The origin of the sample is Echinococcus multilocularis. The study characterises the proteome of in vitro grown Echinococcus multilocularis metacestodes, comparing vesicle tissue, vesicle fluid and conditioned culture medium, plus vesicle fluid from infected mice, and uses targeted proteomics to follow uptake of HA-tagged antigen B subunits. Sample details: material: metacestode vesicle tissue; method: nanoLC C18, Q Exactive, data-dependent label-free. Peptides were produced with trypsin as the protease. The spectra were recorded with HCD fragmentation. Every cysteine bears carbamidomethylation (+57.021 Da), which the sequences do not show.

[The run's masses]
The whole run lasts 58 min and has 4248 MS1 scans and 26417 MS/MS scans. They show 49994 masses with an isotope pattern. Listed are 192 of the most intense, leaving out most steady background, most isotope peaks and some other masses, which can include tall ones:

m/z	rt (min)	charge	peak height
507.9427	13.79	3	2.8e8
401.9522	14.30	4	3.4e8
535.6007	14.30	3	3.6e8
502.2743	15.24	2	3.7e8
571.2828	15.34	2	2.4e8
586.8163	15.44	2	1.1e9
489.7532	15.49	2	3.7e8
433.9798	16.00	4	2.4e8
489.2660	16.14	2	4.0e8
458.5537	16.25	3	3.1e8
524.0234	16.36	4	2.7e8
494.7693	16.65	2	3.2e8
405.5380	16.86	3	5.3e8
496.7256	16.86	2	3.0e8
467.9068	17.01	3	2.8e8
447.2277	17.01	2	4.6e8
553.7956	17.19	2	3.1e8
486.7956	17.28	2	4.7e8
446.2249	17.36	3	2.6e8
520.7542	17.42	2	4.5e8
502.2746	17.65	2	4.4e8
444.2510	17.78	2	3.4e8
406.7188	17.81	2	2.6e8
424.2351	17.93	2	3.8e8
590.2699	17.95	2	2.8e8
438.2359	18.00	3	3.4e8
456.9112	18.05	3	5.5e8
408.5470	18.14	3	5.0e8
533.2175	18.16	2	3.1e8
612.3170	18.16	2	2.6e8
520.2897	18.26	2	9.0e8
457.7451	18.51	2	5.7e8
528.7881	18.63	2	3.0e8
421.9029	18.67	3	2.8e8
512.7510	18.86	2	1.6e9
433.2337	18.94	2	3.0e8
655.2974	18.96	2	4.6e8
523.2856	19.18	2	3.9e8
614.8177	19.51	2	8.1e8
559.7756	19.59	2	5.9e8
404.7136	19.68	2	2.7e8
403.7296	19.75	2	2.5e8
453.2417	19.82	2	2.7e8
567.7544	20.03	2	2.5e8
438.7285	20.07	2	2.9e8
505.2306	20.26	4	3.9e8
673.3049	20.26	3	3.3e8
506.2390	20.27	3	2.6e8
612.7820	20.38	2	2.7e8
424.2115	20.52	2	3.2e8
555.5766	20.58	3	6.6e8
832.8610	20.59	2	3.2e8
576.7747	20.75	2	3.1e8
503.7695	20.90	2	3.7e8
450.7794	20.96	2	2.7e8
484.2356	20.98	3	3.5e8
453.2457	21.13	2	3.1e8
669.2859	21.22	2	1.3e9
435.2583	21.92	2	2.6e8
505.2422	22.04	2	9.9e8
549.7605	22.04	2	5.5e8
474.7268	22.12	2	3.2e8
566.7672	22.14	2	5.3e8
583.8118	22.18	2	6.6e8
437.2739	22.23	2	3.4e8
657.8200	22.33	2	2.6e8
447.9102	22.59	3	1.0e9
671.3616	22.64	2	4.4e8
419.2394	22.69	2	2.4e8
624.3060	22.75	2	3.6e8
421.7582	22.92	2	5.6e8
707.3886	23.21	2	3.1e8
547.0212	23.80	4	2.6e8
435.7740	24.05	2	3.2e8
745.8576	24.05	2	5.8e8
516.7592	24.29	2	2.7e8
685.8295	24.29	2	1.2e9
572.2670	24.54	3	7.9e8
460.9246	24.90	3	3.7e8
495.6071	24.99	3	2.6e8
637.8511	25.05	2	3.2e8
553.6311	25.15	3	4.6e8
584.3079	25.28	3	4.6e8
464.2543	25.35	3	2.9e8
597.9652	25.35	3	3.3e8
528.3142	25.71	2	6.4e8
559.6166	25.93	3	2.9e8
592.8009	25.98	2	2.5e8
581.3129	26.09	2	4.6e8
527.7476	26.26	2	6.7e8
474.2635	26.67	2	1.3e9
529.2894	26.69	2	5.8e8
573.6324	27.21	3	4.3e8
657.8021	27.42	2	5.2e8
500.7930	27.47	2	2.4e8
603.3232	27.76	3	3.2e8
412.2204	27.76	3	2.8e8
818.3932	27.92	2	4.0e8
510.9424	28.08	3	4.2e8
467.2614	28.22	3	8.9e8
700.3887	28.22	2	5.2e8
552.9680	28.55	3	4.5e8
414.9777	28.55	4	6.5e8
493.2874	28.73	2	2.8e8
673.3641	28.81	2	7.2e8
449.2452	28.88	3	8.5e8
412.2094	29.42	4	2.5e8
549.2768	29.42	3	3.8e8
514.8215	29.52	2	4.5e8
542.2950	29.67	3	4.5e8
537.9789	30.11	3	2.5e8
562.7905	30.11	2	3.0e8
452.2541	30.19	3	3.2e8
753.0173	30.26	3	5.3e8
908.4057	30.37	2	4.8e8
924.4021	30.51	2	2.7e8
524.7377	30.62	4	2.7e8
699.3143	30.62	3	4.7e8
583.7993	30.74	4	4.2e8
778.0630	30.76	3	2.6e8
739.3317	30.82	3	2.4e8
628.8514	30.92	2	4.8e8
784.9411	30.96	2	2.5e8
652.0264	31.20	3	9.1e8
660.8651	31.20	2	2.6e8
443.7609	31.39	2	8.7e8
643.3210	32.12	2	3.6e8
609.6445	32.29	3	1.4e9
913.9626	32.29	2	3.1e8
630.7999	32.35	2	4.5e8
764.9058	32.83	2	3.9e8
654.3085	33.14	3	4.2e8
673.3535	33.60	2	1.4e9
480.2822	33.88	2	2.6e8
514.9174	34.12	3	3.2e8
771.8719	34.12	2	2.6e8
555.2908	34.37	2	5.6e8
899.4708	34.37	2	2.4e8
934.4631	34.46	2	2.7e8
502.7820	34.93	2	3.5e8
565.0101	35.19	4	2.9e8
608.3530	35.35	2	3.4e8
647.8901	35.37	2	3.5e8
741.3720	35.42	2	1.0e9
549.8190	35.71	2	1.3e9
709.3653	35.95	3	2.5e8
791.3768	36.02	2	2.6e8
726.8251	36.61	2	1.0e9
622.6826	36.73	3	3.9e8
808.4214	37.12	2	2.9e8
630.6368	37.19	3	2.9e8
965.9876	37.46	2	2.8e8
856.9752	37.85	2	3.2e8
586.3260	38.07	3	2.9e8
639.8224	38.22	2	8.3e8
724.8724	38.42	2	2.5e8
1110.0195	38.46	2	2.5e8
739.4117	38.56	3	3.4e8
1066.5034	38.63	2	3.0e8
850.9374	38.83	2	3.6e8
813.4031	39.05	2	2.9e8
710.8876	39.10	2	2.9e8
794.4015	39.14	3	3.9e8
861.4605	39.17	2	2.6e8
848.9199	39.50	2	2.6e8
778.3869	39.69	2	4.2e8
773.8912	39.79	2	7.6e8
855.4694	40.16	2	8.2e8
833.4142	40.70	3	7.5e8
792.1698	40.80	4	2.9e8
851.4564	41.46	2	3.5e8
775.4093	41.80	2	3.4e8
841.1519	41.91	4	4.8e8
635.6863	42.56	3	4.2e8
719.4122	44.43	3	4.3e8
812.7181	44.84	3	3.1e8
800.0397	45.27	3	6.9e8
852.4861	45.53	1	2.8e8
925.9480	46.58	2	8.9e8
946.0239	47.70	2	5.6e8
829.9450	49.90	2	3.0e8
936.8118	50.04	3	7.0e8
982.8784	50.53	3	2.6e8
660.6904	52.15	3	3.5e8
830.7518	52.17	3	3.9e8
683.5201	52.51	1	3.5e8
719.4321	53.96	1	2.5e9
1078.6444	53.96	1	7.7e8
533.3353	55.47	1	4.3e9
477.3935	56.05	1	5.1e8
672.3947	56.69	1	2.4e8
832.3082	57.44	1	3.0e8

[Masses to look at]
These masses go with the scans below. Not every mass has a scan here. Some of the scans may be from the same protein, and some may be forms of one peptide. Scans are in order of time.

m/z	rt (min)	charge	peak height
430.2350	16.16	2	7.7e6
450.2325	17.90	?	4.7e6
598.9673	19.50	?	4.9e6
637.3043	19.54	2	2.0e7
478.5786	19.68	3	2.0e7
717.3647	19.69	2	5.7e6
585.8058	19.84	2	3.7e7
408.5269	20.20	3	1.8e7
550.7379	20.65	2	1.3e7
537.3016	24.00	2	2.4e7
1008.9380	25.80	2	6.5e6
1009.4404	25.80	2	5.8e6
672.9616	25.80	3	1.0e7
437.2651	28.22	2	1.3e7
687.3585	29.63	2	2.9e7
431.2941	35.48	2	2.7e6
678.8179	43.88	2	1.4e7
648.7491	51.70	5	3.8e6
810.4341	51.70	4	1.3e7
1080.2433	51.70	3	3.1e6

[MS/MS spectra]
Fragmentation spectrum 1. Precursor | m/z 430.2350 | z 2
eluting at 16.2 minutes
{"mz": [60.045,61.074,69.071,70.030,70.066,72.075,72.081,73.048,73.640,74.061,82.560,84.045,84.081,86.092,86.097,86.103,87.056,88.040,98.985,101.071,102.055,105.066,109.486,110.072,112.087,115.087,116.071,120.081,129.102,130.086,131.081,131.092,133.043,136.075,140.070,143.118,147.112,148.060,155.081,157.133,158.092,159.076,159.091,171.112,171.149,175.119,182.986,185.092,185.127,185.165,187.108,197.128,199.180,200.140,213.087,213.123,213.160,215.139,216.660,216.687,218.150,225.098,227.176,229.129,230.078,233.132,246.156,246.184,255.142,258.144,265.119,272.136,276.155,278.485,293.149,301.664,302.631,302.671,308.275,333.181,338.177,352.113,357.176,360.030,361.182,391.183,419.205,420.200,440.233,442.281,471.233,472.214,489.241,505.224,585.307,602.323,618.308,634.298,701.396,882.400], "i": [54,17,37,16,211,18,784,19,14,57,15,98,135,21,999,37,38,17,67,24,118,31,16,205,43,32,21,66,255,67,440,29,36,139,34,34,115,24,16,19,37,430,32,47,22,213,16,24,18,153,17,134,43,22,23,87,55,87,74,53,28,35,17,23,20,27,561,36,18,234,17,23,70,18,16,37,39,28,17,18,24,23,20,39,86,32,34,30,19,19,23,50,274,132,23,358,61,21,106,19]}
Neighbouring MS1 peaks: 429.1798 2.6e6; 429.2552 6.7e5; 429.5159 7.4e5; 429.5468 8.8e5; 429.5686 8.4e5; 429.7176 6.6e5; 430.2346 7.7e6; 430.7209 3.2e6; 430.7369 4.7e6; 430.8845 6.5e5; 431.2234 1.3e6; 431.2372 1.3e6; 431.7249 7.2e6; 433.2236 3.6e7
Ranked matches:
1. SAVLQDAR | 0.99
Source protein: Coatomer subunit gamma (EmuJ_000129600, A0A087VZ69)
Ions assigned:
m/z 60.045: a1
m/z 72.081: Imm-V
m/z 84.045: Imm-Q-NH3
m/z 86.097: Imm-L/I
m/z 88.040: Imm-D
m/z 101.071: Imm-Q
m/z 112.087: Imm-R-NH3
m/z 131.081: a2
m/z 143.118: internal AV-CO
m/z 158.092: y1-NH3
m/z 159.076: b2
m/z 171.112: internal AV
m/z 175.119: y1
m/z 185.165: internal VL-CO
m/z 213.160: internal VL
m/z 229.129: y2-NH3
m/z 246.156: y2
m/z 258.144: b3
m/z 293.149: y5-NH3^2
m/z 301.664: y5^2
m/z 357.176: internal LQD
m/z 361.182: y3
m/z 471.233: y4-H2O
m/z 472.214: y4-NH3
m/z 489.241: y4
m/z 602.323: y5
m/z 701.396: y6

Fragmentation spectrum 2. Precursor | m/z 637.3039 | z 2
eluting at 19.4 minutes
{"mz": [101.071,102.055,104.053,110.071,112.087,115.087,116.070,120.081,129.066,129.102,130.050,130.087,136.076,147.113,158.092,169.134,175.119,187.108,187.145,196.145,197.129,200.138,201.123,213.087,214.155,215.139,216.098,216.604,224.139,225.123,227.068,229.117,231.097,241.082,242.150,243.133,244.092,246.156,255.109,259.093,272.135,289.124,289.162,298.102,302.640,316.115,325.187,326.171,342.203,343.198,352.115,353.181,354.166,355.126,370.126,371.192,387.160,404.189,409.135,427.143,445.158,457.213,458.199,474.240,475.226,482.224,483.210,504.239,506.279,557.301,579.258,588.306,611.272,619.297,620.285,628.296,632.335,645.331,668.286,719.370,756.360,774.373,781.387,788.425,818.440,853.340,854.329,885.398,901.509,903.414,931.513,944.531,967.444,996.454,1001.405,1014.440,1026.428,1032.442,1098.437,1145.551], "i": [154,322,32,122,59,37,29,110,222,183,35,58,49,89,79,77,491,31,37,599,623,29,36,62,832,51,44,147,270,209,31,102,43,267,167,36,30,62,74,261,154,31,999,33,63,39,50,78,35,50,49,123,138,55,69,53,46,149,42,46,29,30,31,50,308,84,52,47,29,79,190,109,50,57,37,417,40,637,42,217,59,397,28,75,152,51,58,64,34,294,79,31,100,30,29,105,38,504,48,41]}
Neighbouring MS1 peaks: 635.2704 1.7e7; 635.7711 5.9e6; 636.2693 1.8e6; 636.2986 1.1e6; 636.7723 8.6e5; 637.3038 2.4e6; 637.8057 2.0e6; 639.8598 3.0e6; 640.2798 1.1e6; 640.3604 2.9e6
Ranked matches:
1. QIEEEGLADNR | 0.99
Source protein: Coatomer subunit gamma (EmuJ_000129600, A0A087VZ69)
Ions assigned:
m/z 101.071: a1
m/z 102.055: Imm-E
m/z 112.087: Imm-R-NH3
m/z 158.092: y1-NH3
m/z 175.119: y1
m/z 214.155: a2
m/z 215.139: internal IE-CO
m/z 224.139: b2-H2O
m/z 225.123: b2-NH3
m/z 231.097: internal EE-CO
m/z 241.082: internal EE-H2O
m/z 242.150: b2
m/z 243.133: internal IE
m/z 259.093: internal EE
m/z 272.135: y2-NH3
m/z 289.162: y2
m/z 298.102: internal EEG-H2O
m/z 316.115: internal EEG
m/z 343.198: a3
m/z 353.181: b3-H2O
m/z 354.166: b3-NH3
m/z 371.192: b3
m/z 387.160: y3-NH3
m/z 404.189: y3
m/z 445.158: internal EEEG
m/z 457.213: y4-H2O
m/z 458.199: y4-NH3
m/z 475.226: y4
m/z 482.224: b4-H2O
m/z 483.210: b4-NH3
m/z 588.306: y5
m/z 611.272: b5-H2O
m/z 628.296: precursor-H2O^2
m/z 645.331: y6
m/z 668.286: b6-H2O
m/z 756.360: y7-H2O
m/z 774.373: y7
m/z 885.398: y8-H2O
m/z 903.414: y8
m/z 967.444: b9-H2O
m/z 1014.440: y9-H2O
m/z 1145.551: y10

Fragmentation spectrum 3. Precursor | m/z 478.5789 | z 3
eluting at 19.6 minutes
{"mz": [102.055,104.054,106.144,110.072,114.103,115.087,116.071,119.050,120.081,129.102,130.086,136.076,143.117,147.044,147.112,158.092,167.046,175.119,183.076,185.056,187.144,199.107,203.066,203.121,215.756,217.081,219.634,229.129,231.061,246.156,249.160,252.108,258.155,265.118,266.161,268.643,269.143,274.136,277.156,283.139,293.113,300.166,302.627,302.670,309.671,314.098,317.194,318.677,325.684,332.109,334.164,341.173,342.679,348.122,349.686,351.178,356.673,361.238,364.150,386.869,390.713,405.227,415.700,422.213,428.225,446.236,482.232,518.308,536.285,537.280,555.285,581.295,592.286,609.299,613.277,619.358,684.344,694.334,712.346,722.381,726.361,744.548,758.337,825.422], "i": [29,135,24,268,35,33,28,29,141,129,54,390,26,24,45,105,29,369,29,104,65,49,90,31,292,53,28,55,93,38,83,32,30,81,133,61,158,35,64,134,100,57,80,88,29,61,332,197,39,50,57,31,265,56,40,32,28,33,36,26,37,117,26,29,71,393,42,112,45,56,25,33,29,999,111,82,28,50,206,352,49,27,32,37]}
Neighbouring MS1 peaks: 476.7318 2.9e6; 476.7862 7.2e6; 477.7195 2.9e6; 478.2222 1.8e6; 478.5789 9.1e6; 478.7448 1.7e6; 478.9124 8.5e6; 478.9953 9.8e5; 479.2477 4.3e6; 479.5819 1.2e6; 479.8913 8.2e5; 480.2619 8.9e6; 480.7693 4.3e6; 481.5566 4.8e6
Ranked matches:
1. HKSEMVIYEAAR | 0.99
Source protein: Coatomer subunit gamma (EmuJ_000129600, A0A087VZ69)
Ions assigned:
m/z 102.055: Imm-E
m/z 104.054: Imm-M
m/z 110.072: Imm-H
m/z 136.076: Imm-Y
m/z 158.092: y1-NH3
m/z 175.119: y1
m/z 217.081: internal SE
m/z 229.129: y2-NH3
m/z 246.156: y2
m/z 249.160: internal IY-CO
m/z 265.118: internal YE-CO
m/z 266.161: b2
m/z 277.156: internal IY
m/z 293.113: internal YE
m/z 300.166: y3-NH3
m/z 317.194: y3
m/z 348.122: internal SEM
m/z 356.673: b6^2
m/z 364.150: internal YEA
m/z 428.225: y4-H2O
m/z 446.236: y4
m/z 482.232: b4
m/z 609.299: y5
m/z 613.277: b5
m/z 694.334: b6-H2O
m/z 712.346: b6
m/z 722.381: y6
m/z 825.422: b7

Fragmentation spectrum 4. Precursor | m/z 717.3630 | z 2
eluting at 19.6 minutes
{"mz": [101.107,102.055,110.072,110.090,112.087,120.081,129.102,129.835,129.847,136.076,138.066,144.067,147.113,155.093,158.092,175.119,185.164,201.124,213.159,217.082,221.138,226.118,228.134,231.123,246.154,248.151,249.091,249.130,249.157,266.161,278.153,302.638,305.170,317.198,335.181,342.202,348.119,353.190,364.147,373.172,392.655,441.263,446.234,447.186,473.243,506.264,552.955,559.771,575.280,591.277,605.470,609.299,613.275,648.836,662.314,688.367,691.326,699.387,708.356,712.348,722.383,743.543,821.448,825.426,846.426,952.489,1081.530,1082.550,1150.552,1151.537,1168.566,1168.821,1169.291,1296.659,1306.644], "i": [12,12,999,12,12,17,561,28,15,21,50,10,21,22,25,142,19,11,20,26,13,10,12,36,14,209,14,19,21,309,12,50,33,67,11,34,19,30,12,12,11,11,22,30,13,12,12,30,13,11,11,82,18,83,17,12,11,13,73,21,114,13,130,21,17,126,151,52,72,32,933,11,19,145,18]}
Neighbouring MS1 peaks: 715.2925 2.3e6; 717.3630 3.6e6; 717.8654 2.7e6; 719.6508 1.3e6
The same neutral mass as scan 3, at another charge and at about the same time. Shared peaks include scan 3's b5, b6, b7, y1, y2, y4, y5 and y6.
Ranked matches:
1. HKSEMVIYEAAR | 0.99
Source protein: Coatomer subunit gamma (EmuJ_000129600, A0A087VZ69)
Ions assigned:
m/z 101.107: Imm-K
m/z 102.055: Imm-E
m/z 110.072: Imm-H
m/z 112.087: Imm-R-NH3
m/z 136.076: Imm-Y
m/z 158.092: y1-NH3
m/z 175.119: y1
m/z 185.164: internal VI-CO
m/z 213.159: internal VI
m/z 217.082: internal SE
m/z 246.154: y2
m/z 248.151: b2-H2O
m/z 249.130: b2-NH3
m/z 249.157: b2-H2O+i
m/z 266.161: b2
m/z 335.181: b3-H2O
m/z 348.119: internal SEM
m/z 353.190: b3
m/z 364.147: internal YEA
m/z 446.234: y4
m/z 473.243: internal EMVI
m/z 609.299: y5
m/z 613.275: b5
m/z 648.836: y11^2
m/z 708.356: precursor-H2O^2
m/z 712.348: b6
m/z 722.383: y6
m/z 821.448: y7
m/z 825.426: b7
m/z 952.489: y8
m/z 1081.530: y9
m/z 1150.552: y10-H2O
m/z 1151.537: y10-NH3
m/z 1168.566: y10
m/z 1296.659: y11

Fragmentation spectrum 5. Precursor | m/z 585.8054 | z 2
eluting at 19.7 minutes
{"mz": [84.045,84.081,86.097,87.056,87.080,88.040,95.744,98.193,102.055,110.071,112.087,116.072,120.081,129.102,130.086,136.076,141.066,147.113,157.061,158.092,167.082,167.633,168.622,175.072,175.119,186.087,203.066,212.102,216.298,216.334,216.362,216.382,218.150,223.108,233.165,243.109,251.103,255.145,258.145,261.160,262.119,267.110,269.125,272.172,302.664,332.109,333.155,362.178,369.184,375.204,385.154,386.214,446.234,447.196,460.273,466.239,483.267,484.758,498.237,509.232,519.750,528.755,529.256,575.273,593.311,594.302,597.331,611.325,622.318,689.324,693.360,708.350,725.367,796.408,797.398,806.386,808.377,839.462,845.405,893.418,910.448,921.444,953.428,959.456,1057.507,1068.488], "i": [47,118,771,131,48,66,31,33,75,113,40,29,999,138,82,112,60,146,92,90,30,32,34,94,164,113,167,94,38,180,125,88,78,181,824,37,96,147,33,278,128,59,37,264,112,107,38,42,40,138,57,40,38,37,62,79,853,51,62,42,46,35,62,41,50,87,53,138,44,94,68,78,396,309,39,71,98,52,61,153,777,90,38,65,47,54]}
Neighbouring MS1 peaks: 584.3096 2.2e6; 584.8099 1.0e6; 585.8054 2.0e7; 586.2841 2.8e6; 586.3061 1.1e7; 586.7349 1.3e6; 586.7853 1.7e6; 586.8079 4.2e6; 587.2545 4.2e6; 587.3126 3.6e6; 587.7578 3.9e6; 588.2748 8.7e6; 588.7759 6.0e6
Ranked matches:
1. LFNANQPNPR | 0.99
Source protein: Coatomer subunit gamma (EmuJ_000129600, A0A087VZ69)
Ions assigned:
m/z 84.045: Imm-Q-NH3
m/z 86.097: Imm-L/I
m/z 87.056: Imm-N
m/z 112.087: Imm-R-NH3
m/z 120.081: Imm-F
m/z 158.092: y1-NH3
m/z 175.119: y1
m/z 186.087: internal NA
m/z 212.102: internal PN
m/z 233.165: a2
m/z 243.109: internal NQ
m/z 255.145: y2-NH3
m/z 261.160: b2
m/z 262.119: internal FN
m/z 272.172: y2
m/z 333.155: internal FNA
m/z 369.184: y3-NH3
m/z 375.204: b3
m/z 386.214: y3
m/z 446.234: b4
m/z 447.196: internal FNAN
m/z 466.239: y4-NH3
m/z 483.267: y4
m/z 529.256: y9^2
m/z 594.302: y5-NH3
m/z 611.325: y5
m/z 725.367: y6
m/z 796.408: y7
m/z 893.418: y8-NH3
m/z 910.448: y8
m/z 1057.507: y9

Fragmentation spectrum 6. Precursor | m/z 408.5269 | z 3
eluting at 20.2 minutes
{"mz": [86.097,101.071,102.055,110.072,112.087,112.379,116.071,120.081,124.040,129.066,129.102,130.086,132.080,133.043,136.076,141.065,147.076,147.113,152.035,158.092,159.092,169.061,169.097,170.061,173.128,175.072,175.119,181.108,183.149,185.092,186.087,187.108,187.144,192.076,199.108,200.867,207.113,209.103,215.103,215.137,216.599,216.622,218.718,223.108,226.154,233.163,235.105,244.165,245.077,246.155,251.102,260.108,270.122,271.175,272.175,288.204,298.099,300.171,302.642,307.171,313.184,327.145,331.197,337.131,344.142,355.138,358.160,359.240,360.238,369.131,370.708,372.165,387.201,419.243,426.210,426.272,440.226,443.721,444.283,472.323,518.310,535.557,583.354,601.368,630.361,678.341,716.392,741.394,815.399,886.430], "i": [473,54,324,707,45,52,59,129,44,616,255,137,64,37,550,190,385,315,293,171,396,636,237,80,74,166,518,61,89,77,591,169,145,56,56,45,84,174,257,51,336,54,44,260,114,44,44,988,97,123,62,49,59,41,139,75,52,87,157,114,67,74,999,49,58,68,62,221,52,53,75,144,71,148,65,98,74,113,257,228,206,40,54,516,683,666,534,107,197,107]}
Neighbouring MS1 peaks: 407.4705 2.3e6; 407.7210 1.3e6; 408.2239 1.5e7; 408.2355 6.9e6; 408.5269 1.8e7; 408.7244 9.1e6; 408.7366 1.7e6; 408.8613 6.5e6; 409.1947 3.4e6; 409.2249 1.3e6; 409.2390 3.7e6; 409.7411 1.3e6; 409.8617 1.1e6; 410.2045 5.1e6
Ranked matches:
1. SSYAHCVMIR | 0.99
Source protein: Coatomer subunit gamma (EmuJ_000129600, A0A087VZ69)
Ions assigned:
m/z 86.097: Imm-L/I
m/z 110.072: Imm-H
m/z 112.087: Imm-R-NH3
m/z 133.043: Imm-C(cam)
m/z 136.076: Imm-Y
m/z 147.076: a2
m/z 158.092: y1-NH3
m/z 175.072: b2
m/z 175.119: y1
m/z 271.175: y2-NH3
m/z 288.204: y2
m/z 369.131: internal AHC
m/z 372.165: internal YAH
m/z 419.243: y3
m/z 443.721: y7^2
m/z 518.310: y4
m/z 678.341: y5
m/z 815.399: y6
m/z 886.430: y7

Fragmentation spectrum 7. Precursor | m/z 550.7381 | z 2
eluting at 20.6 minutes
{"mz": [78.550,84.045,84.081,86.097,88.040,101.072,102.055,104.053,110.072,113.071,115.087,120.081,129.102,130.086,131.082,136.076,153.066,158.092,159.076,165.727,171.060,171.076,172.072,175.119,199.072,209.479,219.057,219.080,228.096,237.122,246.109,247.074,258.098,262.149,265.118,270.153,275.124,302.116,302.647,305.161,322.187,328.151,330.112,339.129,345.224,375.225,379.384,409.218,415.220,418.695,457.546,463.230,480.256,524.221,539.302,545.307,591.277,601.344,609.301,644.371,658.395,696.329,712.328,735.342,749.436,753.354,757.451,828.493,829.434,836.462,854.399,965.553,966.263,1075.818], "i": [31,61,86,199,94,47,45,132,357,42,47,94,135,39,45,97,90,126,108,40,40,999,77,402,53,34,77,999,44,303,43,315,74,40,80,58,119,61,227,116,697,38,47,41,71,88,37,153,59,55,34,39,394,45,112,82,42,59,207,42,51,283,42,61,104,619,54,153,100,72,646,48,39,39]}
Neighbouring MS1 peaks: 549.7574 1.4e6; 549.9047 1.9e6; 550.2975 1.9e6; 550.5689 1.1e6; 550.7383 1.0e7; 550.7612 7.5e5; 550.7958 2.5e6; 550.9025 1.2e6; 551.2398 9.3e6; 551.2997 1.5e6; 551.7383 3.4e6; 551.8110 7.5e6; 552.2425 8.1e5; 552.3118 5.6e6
Ranked matches:
1. DMTGSEASFR | 0.99
Source protein: Coatomer subunit gamma (EmuJ_000129600, A0A087VZ69)
Ions assigned:
m/z 84.045: Imm-E-H2O
m/z 88.040: a1
m/z 102.055: Imm-E
m/z 104.053: Imm-M
m/z 120.081: Imm-F
m/z 131.082: internal TG-CO
m/z 158.092: y1-NH3
m/z 159.076: internal TG
m/z 175.119: y1
m/z 219.080: a2
m/z 228.096: internal TGS-H2O
m/z 246.109: internal TGS
m/z 247.074: b2
m/z 305.161: y2-NH3
m/z 322.187: y2
m/z 330.112: b3-H2O
m/z 409.218: y3
m/z 418.695: y8-H2O^2
m/z 463.230: y4-NH3
m/z 480.256: y4
m/z 609.301: y5
m/z 696.329: y6
m/z 735.342: y7-H2O
m/z 753.354: y7
m/z 854.399: y8

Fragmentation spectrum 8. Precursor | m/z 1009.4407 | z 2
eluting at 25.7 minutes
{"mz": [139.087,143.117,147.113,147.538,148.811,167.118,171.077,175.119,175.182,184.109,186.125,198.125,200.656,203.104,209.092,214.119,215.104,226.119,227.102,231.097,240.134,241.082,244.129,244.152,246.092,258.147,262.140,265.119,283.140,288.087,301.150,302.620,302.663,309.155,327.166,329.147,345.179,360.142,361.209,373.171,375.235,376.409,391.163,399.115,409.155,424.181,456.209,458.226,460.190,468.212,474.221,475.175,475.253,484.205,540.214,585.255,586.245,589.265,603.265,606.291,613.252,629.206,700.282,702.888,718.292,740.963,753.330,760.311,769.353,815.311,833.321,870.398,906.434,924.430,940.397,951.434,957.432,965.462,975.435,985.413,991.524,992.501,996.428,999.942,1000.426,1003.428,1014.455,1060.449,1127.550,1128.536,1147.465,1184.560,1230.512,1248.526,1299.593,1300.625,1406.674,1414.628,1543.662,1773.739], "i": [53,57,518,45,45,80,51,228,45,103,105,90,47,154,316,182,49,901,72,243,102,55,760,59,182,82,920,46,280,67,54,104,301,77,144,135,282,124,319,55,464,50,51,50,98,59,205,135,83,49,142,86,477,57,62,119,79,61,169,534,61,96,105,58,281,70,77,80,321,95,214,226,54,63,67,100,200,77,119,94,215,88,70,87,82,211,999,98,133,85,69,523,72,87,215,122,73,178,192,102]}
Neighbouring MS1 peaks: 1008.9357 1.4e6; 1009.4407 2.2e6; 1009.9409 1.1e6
Ranked matches:
1. DKTEEDDGIGSTYMNVDK isolated at M+1 | 0.99
Source protein: Coatomer subunit gamma (EmuJ_000129600, A0A087VZ69)
Ions assigned:
m/z 147.113: y1
m/z 186.125: internal NV-CO
m/z 203.104: internal TE-CO
m/z 214.119: internal NV
m/z 215.104: internal VD
m/z 226.119: b2-H2O
m/z 227.102: b2-NH3
m/z 231.097: internal TE
m/z 240.134: internal IGS-H2O
m/z 244.129: b2
m/z 246.092: internal MN
m/z 258.147: internal IGS
m/z 262.140: y2
m/z 265.119: internal TY
m/z 327.166: b3-H2O
m/z 329.147: internal NVD
m/z 345.179: b3
m/z 360.142: internal TEE
m/z 361.209: y3
m/z 409.155: internal YMN
m/z 456.209: b4-H2O
m/z 458.226: y4-NH3
m/z 460.190: internal MNVD
m/z 474.221: b4
m/z 475.253: y4
m/z 585.255: b5-H2O
m/z 586.245: b5-NH3
m/z 589.265: y5-NH3
m/z 603.265: b5
m/z 606.291: y5
m/z 700.282: b6-H2O
m/z 718.292: b6
m/z 769.353: y6
m/z 815.311: b7-H2O
m/z 833.321: b7
m/z 870.398: y7
m/z 940.397: y8-NH3
m/z 951.434: y17^2
m/z 957.432: y8
m/z 975.435: a9
m/z 985.413: b9-H2O
m/z 996.428: y9-H2O
m/z 999.942: precursor-H2O^2
m/z 1000.426: precursor-NH3^2
m/z 1003.428: b9
m/z 1014.455: y9
m/z 1060.449: b10
m/z 1127.550: y10
m/z 1147.465: b11
m/z 1184.560: y11
m/z 1230.512: b12-H2O
m/z 1248.526: b12
m/z 1299.593: y12
m/z 1414.628: y13
m/z 1543.662: y14
m/z 1773.739: y16

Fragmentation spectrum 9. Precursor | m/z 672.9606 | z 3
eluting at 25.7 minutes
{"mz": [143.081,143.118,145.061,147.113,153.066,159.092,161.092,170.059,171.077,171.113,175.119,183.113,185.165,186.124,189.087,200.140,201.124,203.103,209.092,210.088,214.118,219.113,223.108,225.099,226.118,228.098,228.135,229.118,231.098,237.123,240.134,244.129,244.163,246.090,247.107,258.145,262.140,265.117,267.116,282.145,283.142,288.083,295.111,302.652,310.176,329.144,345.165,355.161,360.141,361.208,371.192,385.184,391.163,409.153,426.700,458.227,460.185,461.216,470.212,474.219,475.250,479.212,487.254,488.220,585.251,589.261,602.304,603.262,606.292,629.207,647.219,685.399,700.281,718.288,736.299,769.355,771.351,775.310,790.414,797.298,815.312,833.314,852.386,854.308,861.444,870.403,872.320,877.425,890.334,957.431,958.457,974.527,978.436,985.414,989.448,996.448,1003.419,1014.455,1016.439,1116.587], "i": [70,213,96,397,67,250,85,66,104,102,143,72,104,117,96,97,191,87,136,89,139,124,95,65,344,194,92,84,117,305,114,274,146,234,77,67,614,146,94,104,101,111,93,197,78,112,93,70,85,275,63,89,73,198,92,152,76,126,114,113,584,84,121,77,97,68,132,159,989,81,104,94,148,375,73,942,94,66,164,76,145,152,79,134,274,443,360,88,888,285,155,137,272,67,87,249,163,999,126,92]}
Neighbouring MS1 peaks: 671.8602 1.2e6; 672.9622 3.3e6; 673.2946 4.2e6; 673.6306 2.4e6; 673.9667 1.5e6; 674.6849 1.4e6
Ranked matches:
1. DKTEEDDGIGSTYMNVDK | 0.99
Source protein: Coatomer subunit gamma (EmuJ_000129600, A0A087VZ69)
Ions assigned:
m/z 143.118: internal GI-CO
m/z 145.061: internal GS
m/z 147.113: y1
m/z 161.092: internal ST-CO
m/z 171.077: internal ST-H2O
m/z 171.113: internal GI
m/z 186.124: internal NV-CO
m/z 189.087: internal ST
m/z 203.103: internal TE-CO
m/z 214.118: internal NV
m/z 226.118: b2-H2O
m/z 228.135: internal GIG
m/z 231.098: internal TE
m/z 237.123: internal TY-CO
m/z 240.134: internal IGS-H2O
m/z 244.129: b2
m/z 246.090: internal MN
m/z 247.107: internal TY-H2O
m/z 258.145: internal IGS
m/z 262.140: y2
m/z 265.117: internal TY
m/z 267.116: internal YM-CO
m/z 288.083: internal DDG
m/z 295.111: internal YM
m/z 329.144: internal NVD
m/z 360.141: internal TEE
m/z 361.208: y3
m/z 385.184: y6^2
m/z 409.153: internal YMN
m/z 426.700: y7-H2O^2
m/z 458.227: y4-NH3
m/z 460.185: internal MNVD
m/z 470.212: y8-H2O^2
m/z 474.219: b4
m/z 475.250: y4
m/z 585.251: b5-H2O
m/z 589.261: y5-NH3
m/z 603.262: b5
m/z 606.292: y5
m/z 700.281: b6-H2O
m/z 718.288: b6
m/z 769.355: y6
m/z 815.312: b7-H2O
m/z 833.314: b7
m/z 852.386: y7-H2O
m/z 870.403: y7
m/z 872.320: b8-H2O
m/z 890.334: b8
m/z 957.431: y8
m/z 985.414: b9-H2O
m/z 996.448: y9-H2O
m/z 1003.419: b9
m/z 1014.455: y9

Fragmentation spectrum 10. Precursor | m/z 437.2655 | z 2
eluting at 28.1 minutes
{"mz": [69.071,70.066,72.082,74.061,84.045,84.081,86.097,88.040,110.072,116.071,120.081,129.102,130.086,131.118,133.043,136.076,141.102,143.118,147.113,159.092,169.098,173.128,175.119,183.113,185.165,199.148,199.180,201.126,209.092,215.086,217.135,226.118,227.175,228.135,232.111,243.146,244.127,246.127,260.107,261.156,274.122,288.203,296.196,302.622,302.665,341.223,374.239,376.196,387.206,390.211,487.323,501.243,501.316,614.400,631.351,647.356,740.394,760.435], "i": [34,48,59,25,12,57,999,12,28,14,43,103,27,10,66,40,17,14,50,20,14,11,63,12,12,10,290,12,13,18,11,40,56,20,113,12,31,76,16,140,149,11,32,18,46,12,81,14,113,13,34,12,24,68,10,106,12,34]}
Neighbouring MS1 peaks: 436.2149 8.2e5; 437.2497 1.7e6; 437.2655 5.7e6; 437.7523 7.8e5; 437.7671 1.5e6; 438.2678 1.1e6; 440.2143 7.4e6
Ranked matches:
1. ILCLLNK | 0.99
Source protein: Coatomer subunit gamma (EmuJ_000129600, A0A087VZ69)
Ions assigned:
m/z 84.081: Imm-K-NH3
m/z 86.097: Imm-L/I
m/z 129.102: y1-H2O
m/z 130.086: y1-NH3
m/z 133.043: Imm-C(cam)
m/z 147.113: y1
m/z 199.180: a2
m/z 227.175: b2
m/z 228.135: internal LN
m/z 243.146: y2-H2O
m/z 244.127: y2-NH3
m/z 246.127: internal LC-CO
m/z 261.156: y2
m/z 274.122: internal LC
m/z 374.239: y3
m/z 387.206: b3
m/z 487.323: y4
m/z 647.356: y5
m/z 760.435: y6

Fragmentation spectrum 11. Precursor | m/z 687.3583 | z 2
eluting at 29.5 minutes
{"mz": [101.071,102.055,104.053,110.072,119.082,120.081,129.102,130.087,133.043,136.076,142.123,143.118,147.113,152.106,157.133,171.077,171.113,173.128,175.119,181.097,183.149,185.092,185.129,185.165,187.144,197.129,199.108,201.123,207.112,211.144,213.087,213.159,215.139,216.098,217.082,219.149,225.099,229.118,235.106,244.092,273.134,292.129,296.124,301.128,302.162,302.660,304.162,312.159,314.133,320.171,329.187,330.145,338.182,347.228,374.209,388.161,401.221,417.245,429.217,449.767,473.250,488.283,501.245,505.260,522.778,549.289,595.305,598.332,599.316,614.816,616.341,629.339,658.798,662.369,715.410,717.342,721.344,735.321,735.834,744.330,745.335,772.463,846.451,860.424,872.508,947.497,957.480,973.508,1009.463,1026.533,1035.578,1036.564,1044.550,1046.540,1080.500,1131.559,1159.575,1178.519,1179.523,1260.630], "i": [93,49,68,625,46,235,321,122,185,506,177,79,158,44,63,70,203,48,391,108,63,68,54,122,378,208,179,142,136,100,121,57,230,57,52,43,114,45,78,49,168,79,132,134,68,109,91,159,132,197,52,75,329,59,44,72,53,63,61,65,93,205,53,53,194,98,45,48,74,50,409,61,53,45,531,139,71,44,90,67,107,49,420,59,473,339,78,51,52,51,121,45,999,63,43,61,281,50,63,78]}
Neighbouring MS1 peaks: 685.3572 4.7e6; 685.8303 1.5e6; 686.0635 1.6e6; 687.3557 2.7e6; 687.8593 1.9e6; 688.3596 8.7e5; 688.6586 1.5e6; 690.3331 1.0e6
Ranked matches:
1. ITDPTMVQAIER | 0.99
Source protein: Coatomer subunit gamma (EmuJ_000129600, A0A087VZ69)
Ions assigned:
m/z 101.071: Imm-Q
m/z 102.055: Imm-E
m/z 104.053: Imm-M
m/z 175.119: y1
m/z 187.144: a2
m/z 197.129: b2-H2O
m/z 215.139: b2
m/z 296.124: internal TDP-H2O
m/z 304.162: y2
m/z 312.159: b3-H2O
m/z 314.133: internal TDP
m/z 417.245: y3
m/z 429.217: internal PTMV
m/z 488.283: y4
m/z 522.778: y9^2
m/z 598.332: y5-H2O
m/z 599.316: y5-NH3
m/z 616.341: y5
m/z 715.410: y6
m/z 846.451: y7
m/z 947.497: y8
m/z 957.480: b9
m/z 1026.533: y9-H2O
m/z 1044.550: y9
m/z 1159.575: y10
m/z 1260.630: y11
Probable co-eluting peptide: LSHYPLISDSLK (2+), giving y1 147.113, b2 201.123, b3 338.182, y3 347.228, b4 501.245, y5 549.289, y6 662.369, y8 872.508, y9 1035.578

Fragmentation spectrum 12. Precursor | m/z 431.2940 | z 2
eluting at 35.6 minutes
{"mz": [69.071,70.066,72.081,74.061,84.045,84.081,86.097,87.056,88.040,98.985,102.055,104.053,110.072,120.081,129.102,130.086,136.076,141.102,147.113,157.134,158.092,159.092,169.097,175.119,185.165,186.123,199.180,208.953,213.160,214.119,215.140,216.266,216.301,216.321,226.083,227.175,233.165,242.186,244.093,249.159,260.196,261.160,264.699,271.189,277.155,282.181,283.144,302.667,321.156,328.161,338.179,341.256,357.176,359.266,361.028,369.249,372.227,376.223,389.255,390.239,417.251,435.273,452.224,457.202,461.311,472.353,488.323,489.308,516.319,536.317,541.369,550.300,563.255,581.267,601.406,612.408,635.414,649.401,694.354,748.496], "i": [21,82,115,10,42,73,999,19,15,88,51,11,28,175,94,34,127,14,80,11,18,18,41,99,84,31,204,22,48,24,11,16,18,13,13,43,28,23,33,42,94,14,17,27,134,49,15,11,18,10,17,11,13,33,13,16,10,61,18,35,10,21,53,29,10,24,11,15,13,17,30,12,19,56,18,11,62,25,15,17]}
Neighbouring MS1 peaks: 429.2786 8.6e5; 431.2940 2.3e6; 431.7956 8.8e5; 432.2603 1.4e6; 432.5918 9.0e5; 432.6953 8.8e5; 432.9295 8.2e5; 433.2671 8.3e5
Ranked matches:
1. LLYLVIK | 0.99
Source protein: Coatomer subunit gamma (EmuJ_000129600, A0A087VZ69)
Ions assigned:
m/z 72.081: Imm-V
m/z 84.081: Imm-K-NH3
m/z 86.097: Imm-L/I
m/z 129.102: y1-H2O
m/z 130.086: y1-NH3
m/z 136.076: Imm-Y
m/z 147.113: y1
m/z 185.165: internal LV-CO
m/z 199.180: a2
m/z 213.160: internal LV
m/z 227.175: b2
m/z 249.159: internal LY-CO
m/z 260.196: y2
m/z 277.155: internal LY
m/z 341.256: y3-H2O
m/z 359.266: y3
m/z 372.227: b3-H2O
m/z 376.223: internal YLV
m/z 390.239: b3
m/z 472.353: y4
m/z 489.308: internal LYLV
m/z 635.414: y5
m/z 748.496: y6
Probable co-eluting peptide: LKLVFLENYR (3+), giving y1 175.119, b2 242.186, y3 452.224, y4 581.267, b5 601.406, y5 694.354

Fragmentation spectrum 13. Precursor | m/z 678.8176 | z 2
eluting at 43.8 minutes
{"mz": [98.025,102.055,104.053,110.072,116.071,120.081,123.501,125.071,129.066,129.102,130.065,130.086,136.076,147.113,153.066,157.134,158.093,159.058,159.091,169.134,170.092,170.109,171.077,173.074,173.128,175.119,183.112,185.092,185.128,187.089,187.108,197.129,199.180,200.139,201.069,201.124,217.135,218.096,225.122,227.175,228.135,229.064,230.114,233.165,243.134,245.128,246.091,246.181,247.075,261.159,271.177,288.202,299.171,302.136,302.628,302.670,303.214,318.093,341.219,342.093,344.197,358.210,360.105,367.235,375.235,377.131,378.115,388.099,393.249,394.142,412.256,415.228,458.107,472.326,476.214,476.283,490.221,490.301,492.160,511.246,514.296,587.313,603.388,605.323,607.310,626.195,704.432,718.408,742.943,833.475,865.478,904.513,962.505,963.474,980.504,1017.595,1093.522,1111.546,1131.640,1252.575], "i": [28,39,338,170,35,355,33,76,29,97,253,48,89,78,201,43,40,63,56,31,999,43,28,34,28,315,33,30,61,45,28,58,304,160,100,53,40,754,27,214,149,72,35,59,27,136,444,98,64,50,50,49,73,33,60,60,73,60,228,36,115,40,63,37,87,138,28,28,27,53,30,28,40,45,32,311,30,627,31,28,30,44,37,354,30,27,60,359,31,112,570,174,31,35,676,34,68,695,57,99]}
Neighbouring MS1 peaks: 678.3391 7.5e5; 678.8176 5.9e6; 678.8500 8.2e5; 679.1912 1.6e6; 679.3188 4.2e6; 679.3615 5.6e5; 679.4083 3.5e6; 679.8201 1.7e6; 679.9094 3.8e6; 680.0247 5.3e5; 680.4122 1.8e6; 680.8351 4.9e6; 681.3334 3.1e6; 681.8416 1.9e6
Ranked matches:
1. NMMDFLETSLR | 0.99
Source protein: Coatomer subunit gamma (EmuJ_000129600, A0A087VZ69)
Ions assigned:
m/z 102.055: Imm-E
m/z 104.053: Imm-M
m/z 120.081: Imm-F
m/z 158.093: y1-NH3
m/z 173.128: internal SL-CO
m/z 175.119: y1
m/z 183.112: internal SL-H2O
m/z 201.124: internal SL
m/z 218.096: a2
m/z 225.122: internal LE-H2O
m/z 229.064: b2-NH3
m/z 233.165: internal FL-CO
m/z 243.134: internal LE
m/z 246.091: b2
m/z 247.075: internal MD
m/z 261.159: internal FL
m/z 271.177: y2-NH3
m/z 288.202: y2
m/z 358.210: y3-NH3
m/z 360.105: b3-NH3
m/z 375.235: y3
m/z 377.131: b3
m/z 378.115: internal MMD
m/z 394.142: internal MDF
m/z 476.283: y4
m/z 492.160: b4
m/z 587.313: y5-H2O
m/z 605.323: y5
m/z 718.408: y6
m/z 865.478: y7
m/z 963.474: y8-NH3
m/z 980.504: y8
m/z 1111.546: y9
Probable co-eluting peptide: LLNLAETIPFVK (2+), giving y1 147.113, b2 227.175, y2 246.181, b3 341.219, y3 393.249, y4 490.301, y5 603.388, y6 704.432, y7 833.475, y8 904.513, y9 1017.595, y10 1131.640

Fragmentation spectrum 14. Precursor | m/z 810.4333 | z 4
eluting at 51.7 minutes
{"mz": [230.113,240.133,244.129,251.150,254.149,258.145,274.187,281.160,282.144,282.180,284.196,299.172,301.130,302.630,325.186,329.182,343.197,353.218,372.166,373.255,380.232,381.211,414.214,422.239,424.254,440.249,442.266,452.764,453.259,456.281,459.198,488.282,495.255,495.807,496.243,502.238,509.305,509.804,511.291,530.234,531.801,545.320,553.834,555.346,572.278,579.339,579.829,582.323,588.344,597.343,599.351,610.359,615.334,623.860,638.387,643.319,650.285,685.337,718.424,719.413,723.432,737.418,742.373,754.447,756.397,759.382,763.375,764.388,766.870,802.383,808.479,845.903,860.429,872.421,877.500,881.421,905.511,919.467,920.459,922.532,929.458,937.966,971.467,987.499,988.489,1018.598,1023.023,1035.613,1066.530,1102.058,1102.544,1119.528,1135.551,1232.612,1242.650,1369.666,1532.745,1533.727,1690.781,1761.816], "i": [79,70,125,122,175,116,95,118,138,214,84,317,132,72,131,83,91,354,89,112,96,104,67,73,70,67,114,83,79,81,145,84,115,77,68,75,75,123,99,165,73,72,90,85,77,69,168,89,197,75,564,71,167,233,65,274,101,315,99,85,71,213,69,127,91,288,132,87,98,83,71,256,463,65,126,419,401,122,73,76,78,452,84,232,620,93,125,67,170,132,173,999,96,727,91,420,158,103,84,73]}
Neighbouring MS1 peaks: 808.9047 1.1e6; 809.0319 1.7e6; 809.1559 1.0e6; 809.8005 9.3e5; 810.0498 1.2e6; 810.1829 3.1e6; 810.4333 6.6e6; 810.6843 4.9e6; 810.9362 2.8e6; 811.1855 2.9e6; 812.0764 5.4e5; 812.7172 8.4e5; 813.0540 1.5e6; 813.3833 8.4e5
Ranked matches:
1. QAVVDKLPAIASAVLASAYHLMQTCPEVVR isolated at M+1 | 0.99
Source protein: Coatomer subunit gamma (EmuJ_000129600, A0A087VZ69)
Ions assigned:
m/z 230.113: internal QT
m/z 240.133: internal SAV-H2O
m/z 244.129: internal DK
m/z 251.150: internal HL
m/z 258.145: internal SAV
m/z 274.187: y2
m/z 281.160: b3-H2O
m/z 282.144: b3-NH3
m/z 282.180: internal LPA
m/z 284.196: internal AVL
m/z 299.172: b3
m/z 301.130: internal YH
m/z 329.182: internal ASAV
m/z 343.197: internal VDK
m/z 353.218: internal PAIA
m/z 372.166: internal AYH
m/z 373.255: y3
m/z 380.232: b4-H2O
m/z 381.211: b4-NH3
m/z 414.214: internal YHL
m/z 440.249: internal PAIAS
m/z 442.266: internal VVDK
m/z 452.764: b9-H2O^2
m/z 453.259: b9-NH3^2
m/z 456.281: internal VDKL
m/z 459.198: internal SAYH
m/z 495.255: b5-H2O
m/z 496.243: b5-NH3
m/z 509.305: b10-H2O^2
m/z 509.804: b10-NH3^2
m/z 511.291: internal PAIASA
m/z 545.320: b11-NH3^2
m/z 553.834: b11^2
m/z 582.323: y5-NH3
m/z 588.344: b12-H2O^2
m/z 597.343: b12^2
m/z 599.351: y5
m/z 623.860: b13-H2O^2
m/z 685.337: y11^2
m/z 737.418: b7-NH3
m/z 754.447: b7
m/z 759.382: y6
m/z 766.870: y12^2
m/z 802.383: y13^2
m/z 845.903: y14^2
m/z 860.429: y7
m/z 872.421: y15-H2O^2
m/z 881.421: y15^2
m/z 905.511: b9-NH3
m/z 922.532: b9
m/z 929.458: y16-NH3^2
m/z 937.966: y16^2
m/z 971.467: y8-NH3
m/z 987.499: y17^2
m/z 988.489: y8
m/z 1018.598: b10-NH3
m/z 1023.023: y18^2
m/z 1035.613: b10
m/z 1066.530: y19^2
m/z 1102.058: y20^2
m/z 1119.528: y9
m/z 1232.612: y10
m/z 1242.650: y23^2
m/z 1369.666: y11
m/z 1532.745: y12
m/z 1690.781: y14
m/z 1761.816: y15

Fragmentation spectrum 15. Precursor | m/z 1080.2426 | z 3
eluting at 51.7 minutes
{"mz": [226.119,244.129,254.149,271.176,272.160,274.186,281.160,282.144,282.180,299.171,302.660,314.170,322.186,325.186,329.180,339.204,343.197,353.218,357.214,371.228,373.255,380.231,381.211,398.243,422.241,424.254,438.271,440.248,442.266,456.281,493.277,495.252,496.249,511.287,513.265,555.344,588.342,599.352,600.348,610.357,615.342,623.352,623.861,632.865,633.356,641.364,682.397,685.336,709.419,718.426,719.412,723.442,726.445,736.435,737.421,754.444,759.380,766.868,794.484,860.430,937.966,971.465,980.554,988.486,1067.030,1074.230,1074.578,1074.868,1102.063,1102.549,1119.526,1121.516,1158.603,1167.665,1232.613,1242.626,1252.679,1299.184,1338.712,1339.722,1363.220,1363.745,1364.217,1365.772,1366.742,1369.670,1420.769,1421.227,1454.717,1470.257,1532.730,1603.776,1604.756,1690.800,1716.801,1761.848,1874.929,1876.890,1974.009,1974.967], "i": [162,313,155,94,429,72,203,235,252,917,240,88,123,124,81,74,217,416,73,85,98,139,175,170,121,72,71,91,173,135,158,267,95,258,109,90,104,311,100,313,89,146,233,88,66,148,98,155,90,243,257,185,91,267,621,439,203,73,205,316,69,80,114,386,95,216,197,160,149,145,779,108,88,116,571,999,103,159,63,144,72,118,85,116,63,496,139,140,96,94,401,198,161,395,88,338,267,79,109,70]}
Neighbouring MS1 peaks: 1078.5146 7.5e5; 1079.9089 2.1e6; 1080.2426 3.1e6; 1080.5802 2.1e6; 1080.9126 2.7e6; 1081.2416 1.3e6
Ranked matches:
1. QAVVDKLPAIASAVLASAYHLMQTCPEVVR isolated at M+1 | 0.99
Source protein: Coatomer subunit gamma (EmuJ_000129600, A0A087VZ69)
Ions assigned:
m/z 244.129: internal DK
m/z 254.149: internal IAS-H2O
m/z 271.176: a3
m/z 272.160: internal IAS
m/z 274.186: y2
m/z 281.160: b3-H2O
m/z 282.144: b3-NH3
m/z 282.180: internal LPA
m/z 299.171: b3
m/z 314.170: internal VVD
m/z 329.180: internal ASAV
m/z 343.197: internal VDK
m/z 353.218: internal PAIA
m/z 357.214: internal DKL
m/z 371.228: internal SAVL
m/z 373.255: y3
m/z 380.231: b4-H2O
m/z 381.211: b4-NH3
m/z 398.243: b4
m/z 440.248: internal PAIAS
m/z 442.266: internal VVDK
m/z 456.281: internal VDKL
m/z 495.252: b5-H2O
m/z 496.249: b5-NH3
m/z 511.287: internal PAIASA
m/z 513.265: b5
m/z 588.342: b12-H2O^2
m/z 599.352: y5
m/z 623.352: b6-H2O
m/z 623.861: b13-H2O^2
m/z 632.865: b13^2
m/z 641.364: b6
m/z 682.397: b14^2
m/z 685.336: y11^2
m/z 726.445: a7
m/z 736.435: b7-H2O
m/z 737.421: b7-NH3
m/z 754.444: b7
m/z 759.380: y6
m/z 766.868: y12^2
m/z 860.430: y7
m/z 937.966: y16^2
m/z 971.465: y8-NH3
m/z 988.486: y8
m/z 1074.230: precursor-NH3^3
m/z 1102.063: y20^2
m/z 1119.526: y9
m/z 1158.603: y21^2
m/z 1232.613: y10
m/z 1242.626: y23^2
m/z 1299.184: y24^2
m/z 1363.220: y25^2
m/z 1369.670: y11
m/z 1470.257: y27^2
m/z 1532.730: y12
m/z 1603.776: y13
m/z 1690.800: y14
m/z 1761.848: y15
m/z 1874.929: y16
m/z 1974.009: y17

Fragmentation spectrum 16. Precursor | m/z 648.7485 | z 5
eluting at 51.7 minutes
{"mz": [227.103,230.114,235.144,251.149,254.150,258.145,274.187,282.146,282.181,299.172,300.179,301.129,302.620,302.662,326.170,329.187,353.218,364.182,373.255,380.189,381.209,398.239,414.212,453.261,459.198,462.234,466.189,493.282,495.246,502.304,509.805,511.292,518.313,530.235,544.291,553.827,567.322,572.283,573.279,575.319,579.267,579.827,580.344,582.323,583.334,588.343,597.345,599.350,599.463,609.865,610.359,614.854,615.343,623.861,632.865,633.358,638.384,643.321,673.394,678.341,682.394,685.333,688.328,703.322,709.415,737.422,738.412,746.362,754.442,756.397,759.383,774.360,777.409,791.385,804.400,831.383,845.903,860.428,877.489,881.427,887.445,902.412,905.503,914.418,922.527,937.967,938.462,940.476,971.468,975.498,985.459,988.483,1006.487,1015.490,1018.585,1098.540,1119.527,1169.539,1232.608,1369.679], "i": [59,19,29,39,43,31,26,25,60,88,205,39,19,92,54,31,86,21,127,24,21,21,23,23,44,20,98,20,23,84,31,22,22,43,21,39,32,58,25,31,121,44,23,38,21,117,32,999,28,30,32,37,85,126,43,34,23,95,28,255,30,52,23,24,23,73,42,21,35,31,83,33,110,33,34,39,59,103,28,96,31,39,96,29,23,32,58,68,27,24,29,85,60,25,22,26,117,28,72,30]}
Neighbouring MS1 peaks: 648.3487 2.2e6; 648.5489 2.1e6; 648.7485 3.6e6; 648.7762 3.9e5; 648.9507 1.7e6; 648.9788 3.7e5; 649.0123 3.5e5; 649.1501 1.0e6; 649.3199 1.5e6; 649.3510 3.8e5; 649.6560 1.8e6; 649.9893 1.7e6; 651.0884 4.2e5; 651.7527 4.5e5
Ranked matches:
1. QAVVDKLPAIASAVLASAYHLMQTCPEVVR isolated at M+2 | 0.99
Source protein: Coatomer subunit gamma (EmuJ_000129600, A0A087VZ69)
Ions assigned:
m/z 227.103: internal PE
m/z 230.114: internal QT
m/z 251.149: internal HL
m/z 258.145: internal SAV
m/z 274.187: y2
m/z 282.146: b3-NH3
m/z 282.181: internal LPA
m/z 299.172: b3
m/z 300.179: y5^2
m/z 301.129: internal YH
m/z 326.170: internal PEV
m/z 353.218: internal PAIA
m/z 373.255: y3
m/z 380.189: y6^2
m/z 381.209: b4-NH3
m/z 398.239: b4
m/z 414.212: internal YHL
m/z 453.261: b9-NH3^2
m/z 459.198: internal SAYH
m/z 502.304: y4
m/z 509.805: b10-NH3^2
m/z 518.313: b10^2
m/z 553.827: b11^2
m/z 582.323: y5-NH3
m/z 588.343: b12-H2O^2
m/z 597.345: b12^2
m/z 599.350: y5
m/z 623.861: b13-H2O^2
m/z 632.865: b13^2
m/z 673.394: b14-H2O^2
m/z 682.394: b14^2
m/z 685.333: y11^2
m/z 737.422: b7-NH3
m/z 754.442: b7
m/z 759.383: y6
m/z 845.903: y14^2
m/z 860.428: y7
m/z 881.427: y15^2
m/z 905.503: b9-NH3
m/z 922.527: b9
m/z 937.967: y16^2
m/z 938.462: y16^2+i
m/z 971.468: y8-NH3
m/z 988.483: y8
m/z 1018.585: b10-NH3
m/z 1119.527: y9
m/z 1232.608: y10
m/z 1369.679: y11

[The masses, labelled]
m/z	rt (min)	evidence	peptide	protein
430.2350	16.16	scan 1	SAVLQDAR	Coatomer subunit gamma (A0A087VZ69)
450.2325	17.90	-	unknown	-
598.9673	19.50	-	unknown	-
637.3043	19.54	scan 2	QIEEEGLADNR	Coatomer subunit gamma (A0A087VZ69)
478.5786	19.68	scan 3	HKSEMVIYEAAR	Coatomer subunit gamma (A0A087VZ69)
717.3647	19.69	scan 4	HKSEMVIYEAAR	Coatomer subunit gamma (A0A087VZ69)
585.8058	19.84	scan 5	LFNANQPNPR	Coatomer subunit gamma (A0A087VZ69)
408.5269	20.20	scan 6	SSYAHCVMIR	Coatomer subunit gamma (A0A087VZ69)
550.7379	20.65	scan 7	DMTGSEASFR	Coatomer subunit gamma (A0A087VZ69)
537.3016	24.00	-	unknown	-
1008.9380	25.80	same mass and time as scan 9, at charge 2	DKTEEDDGIGSTYMNVDK	Coatomer subunit gamma (A0A087VZ69)
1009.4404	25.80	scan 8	DKTEEDDGIGSTYMNVDK isolated at M+1	Coatomer subunit gamma (A0A087VZ69)
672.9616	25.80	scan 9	DKTEEDDGIGSTYMNVDK	Coatomer subunit gamma (A0A087VZ69)
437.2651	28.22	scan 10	ILCLLNK	Coatomer subunit gamma (A0A087VZ69)
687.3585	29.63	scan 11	ITDPTMVQAIER	Coatomer subunit gamma (A0A087VZ69)
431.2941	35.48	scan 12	LLYLVIK	Coatomer subunit gamma (A0A087VZ69)
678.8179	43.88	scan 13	NMMDFLETSLR	Coatomer subunit gamma (A0A087VZ69)
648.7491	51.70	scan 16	QAVVDKLPAIASAVLASAYHLMQTCPEVVR isolated at M+2	Coatomer subunit gamma (A0A087VZ69)
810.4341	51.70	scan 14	QAVVDKLPAIASAVLASAYHLMQTCPEVVR isolated at M+1	Coatomer subunit gamma (A0A087VZ69)
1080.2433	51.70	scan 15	QAVVDKLPAIASAVLASAYHLMQTCPEVVR isolated at M+1	Coatomer subunit gamma (A0A087VZ69)

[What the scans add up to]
- Scans 1, 2, 3, 4, 5, 6, 7, 8, 9, 10, 11, 12, 13, 14, 15 and 16: 12 peptides of Coatomer subunit gamma (EmuJ_000129600, A0A087VZ69). These scans cover residues 7-42, 51-57, 87-93, 112-121, 131-142, 146-175, 225-234 and 239-272 of its 918 residues.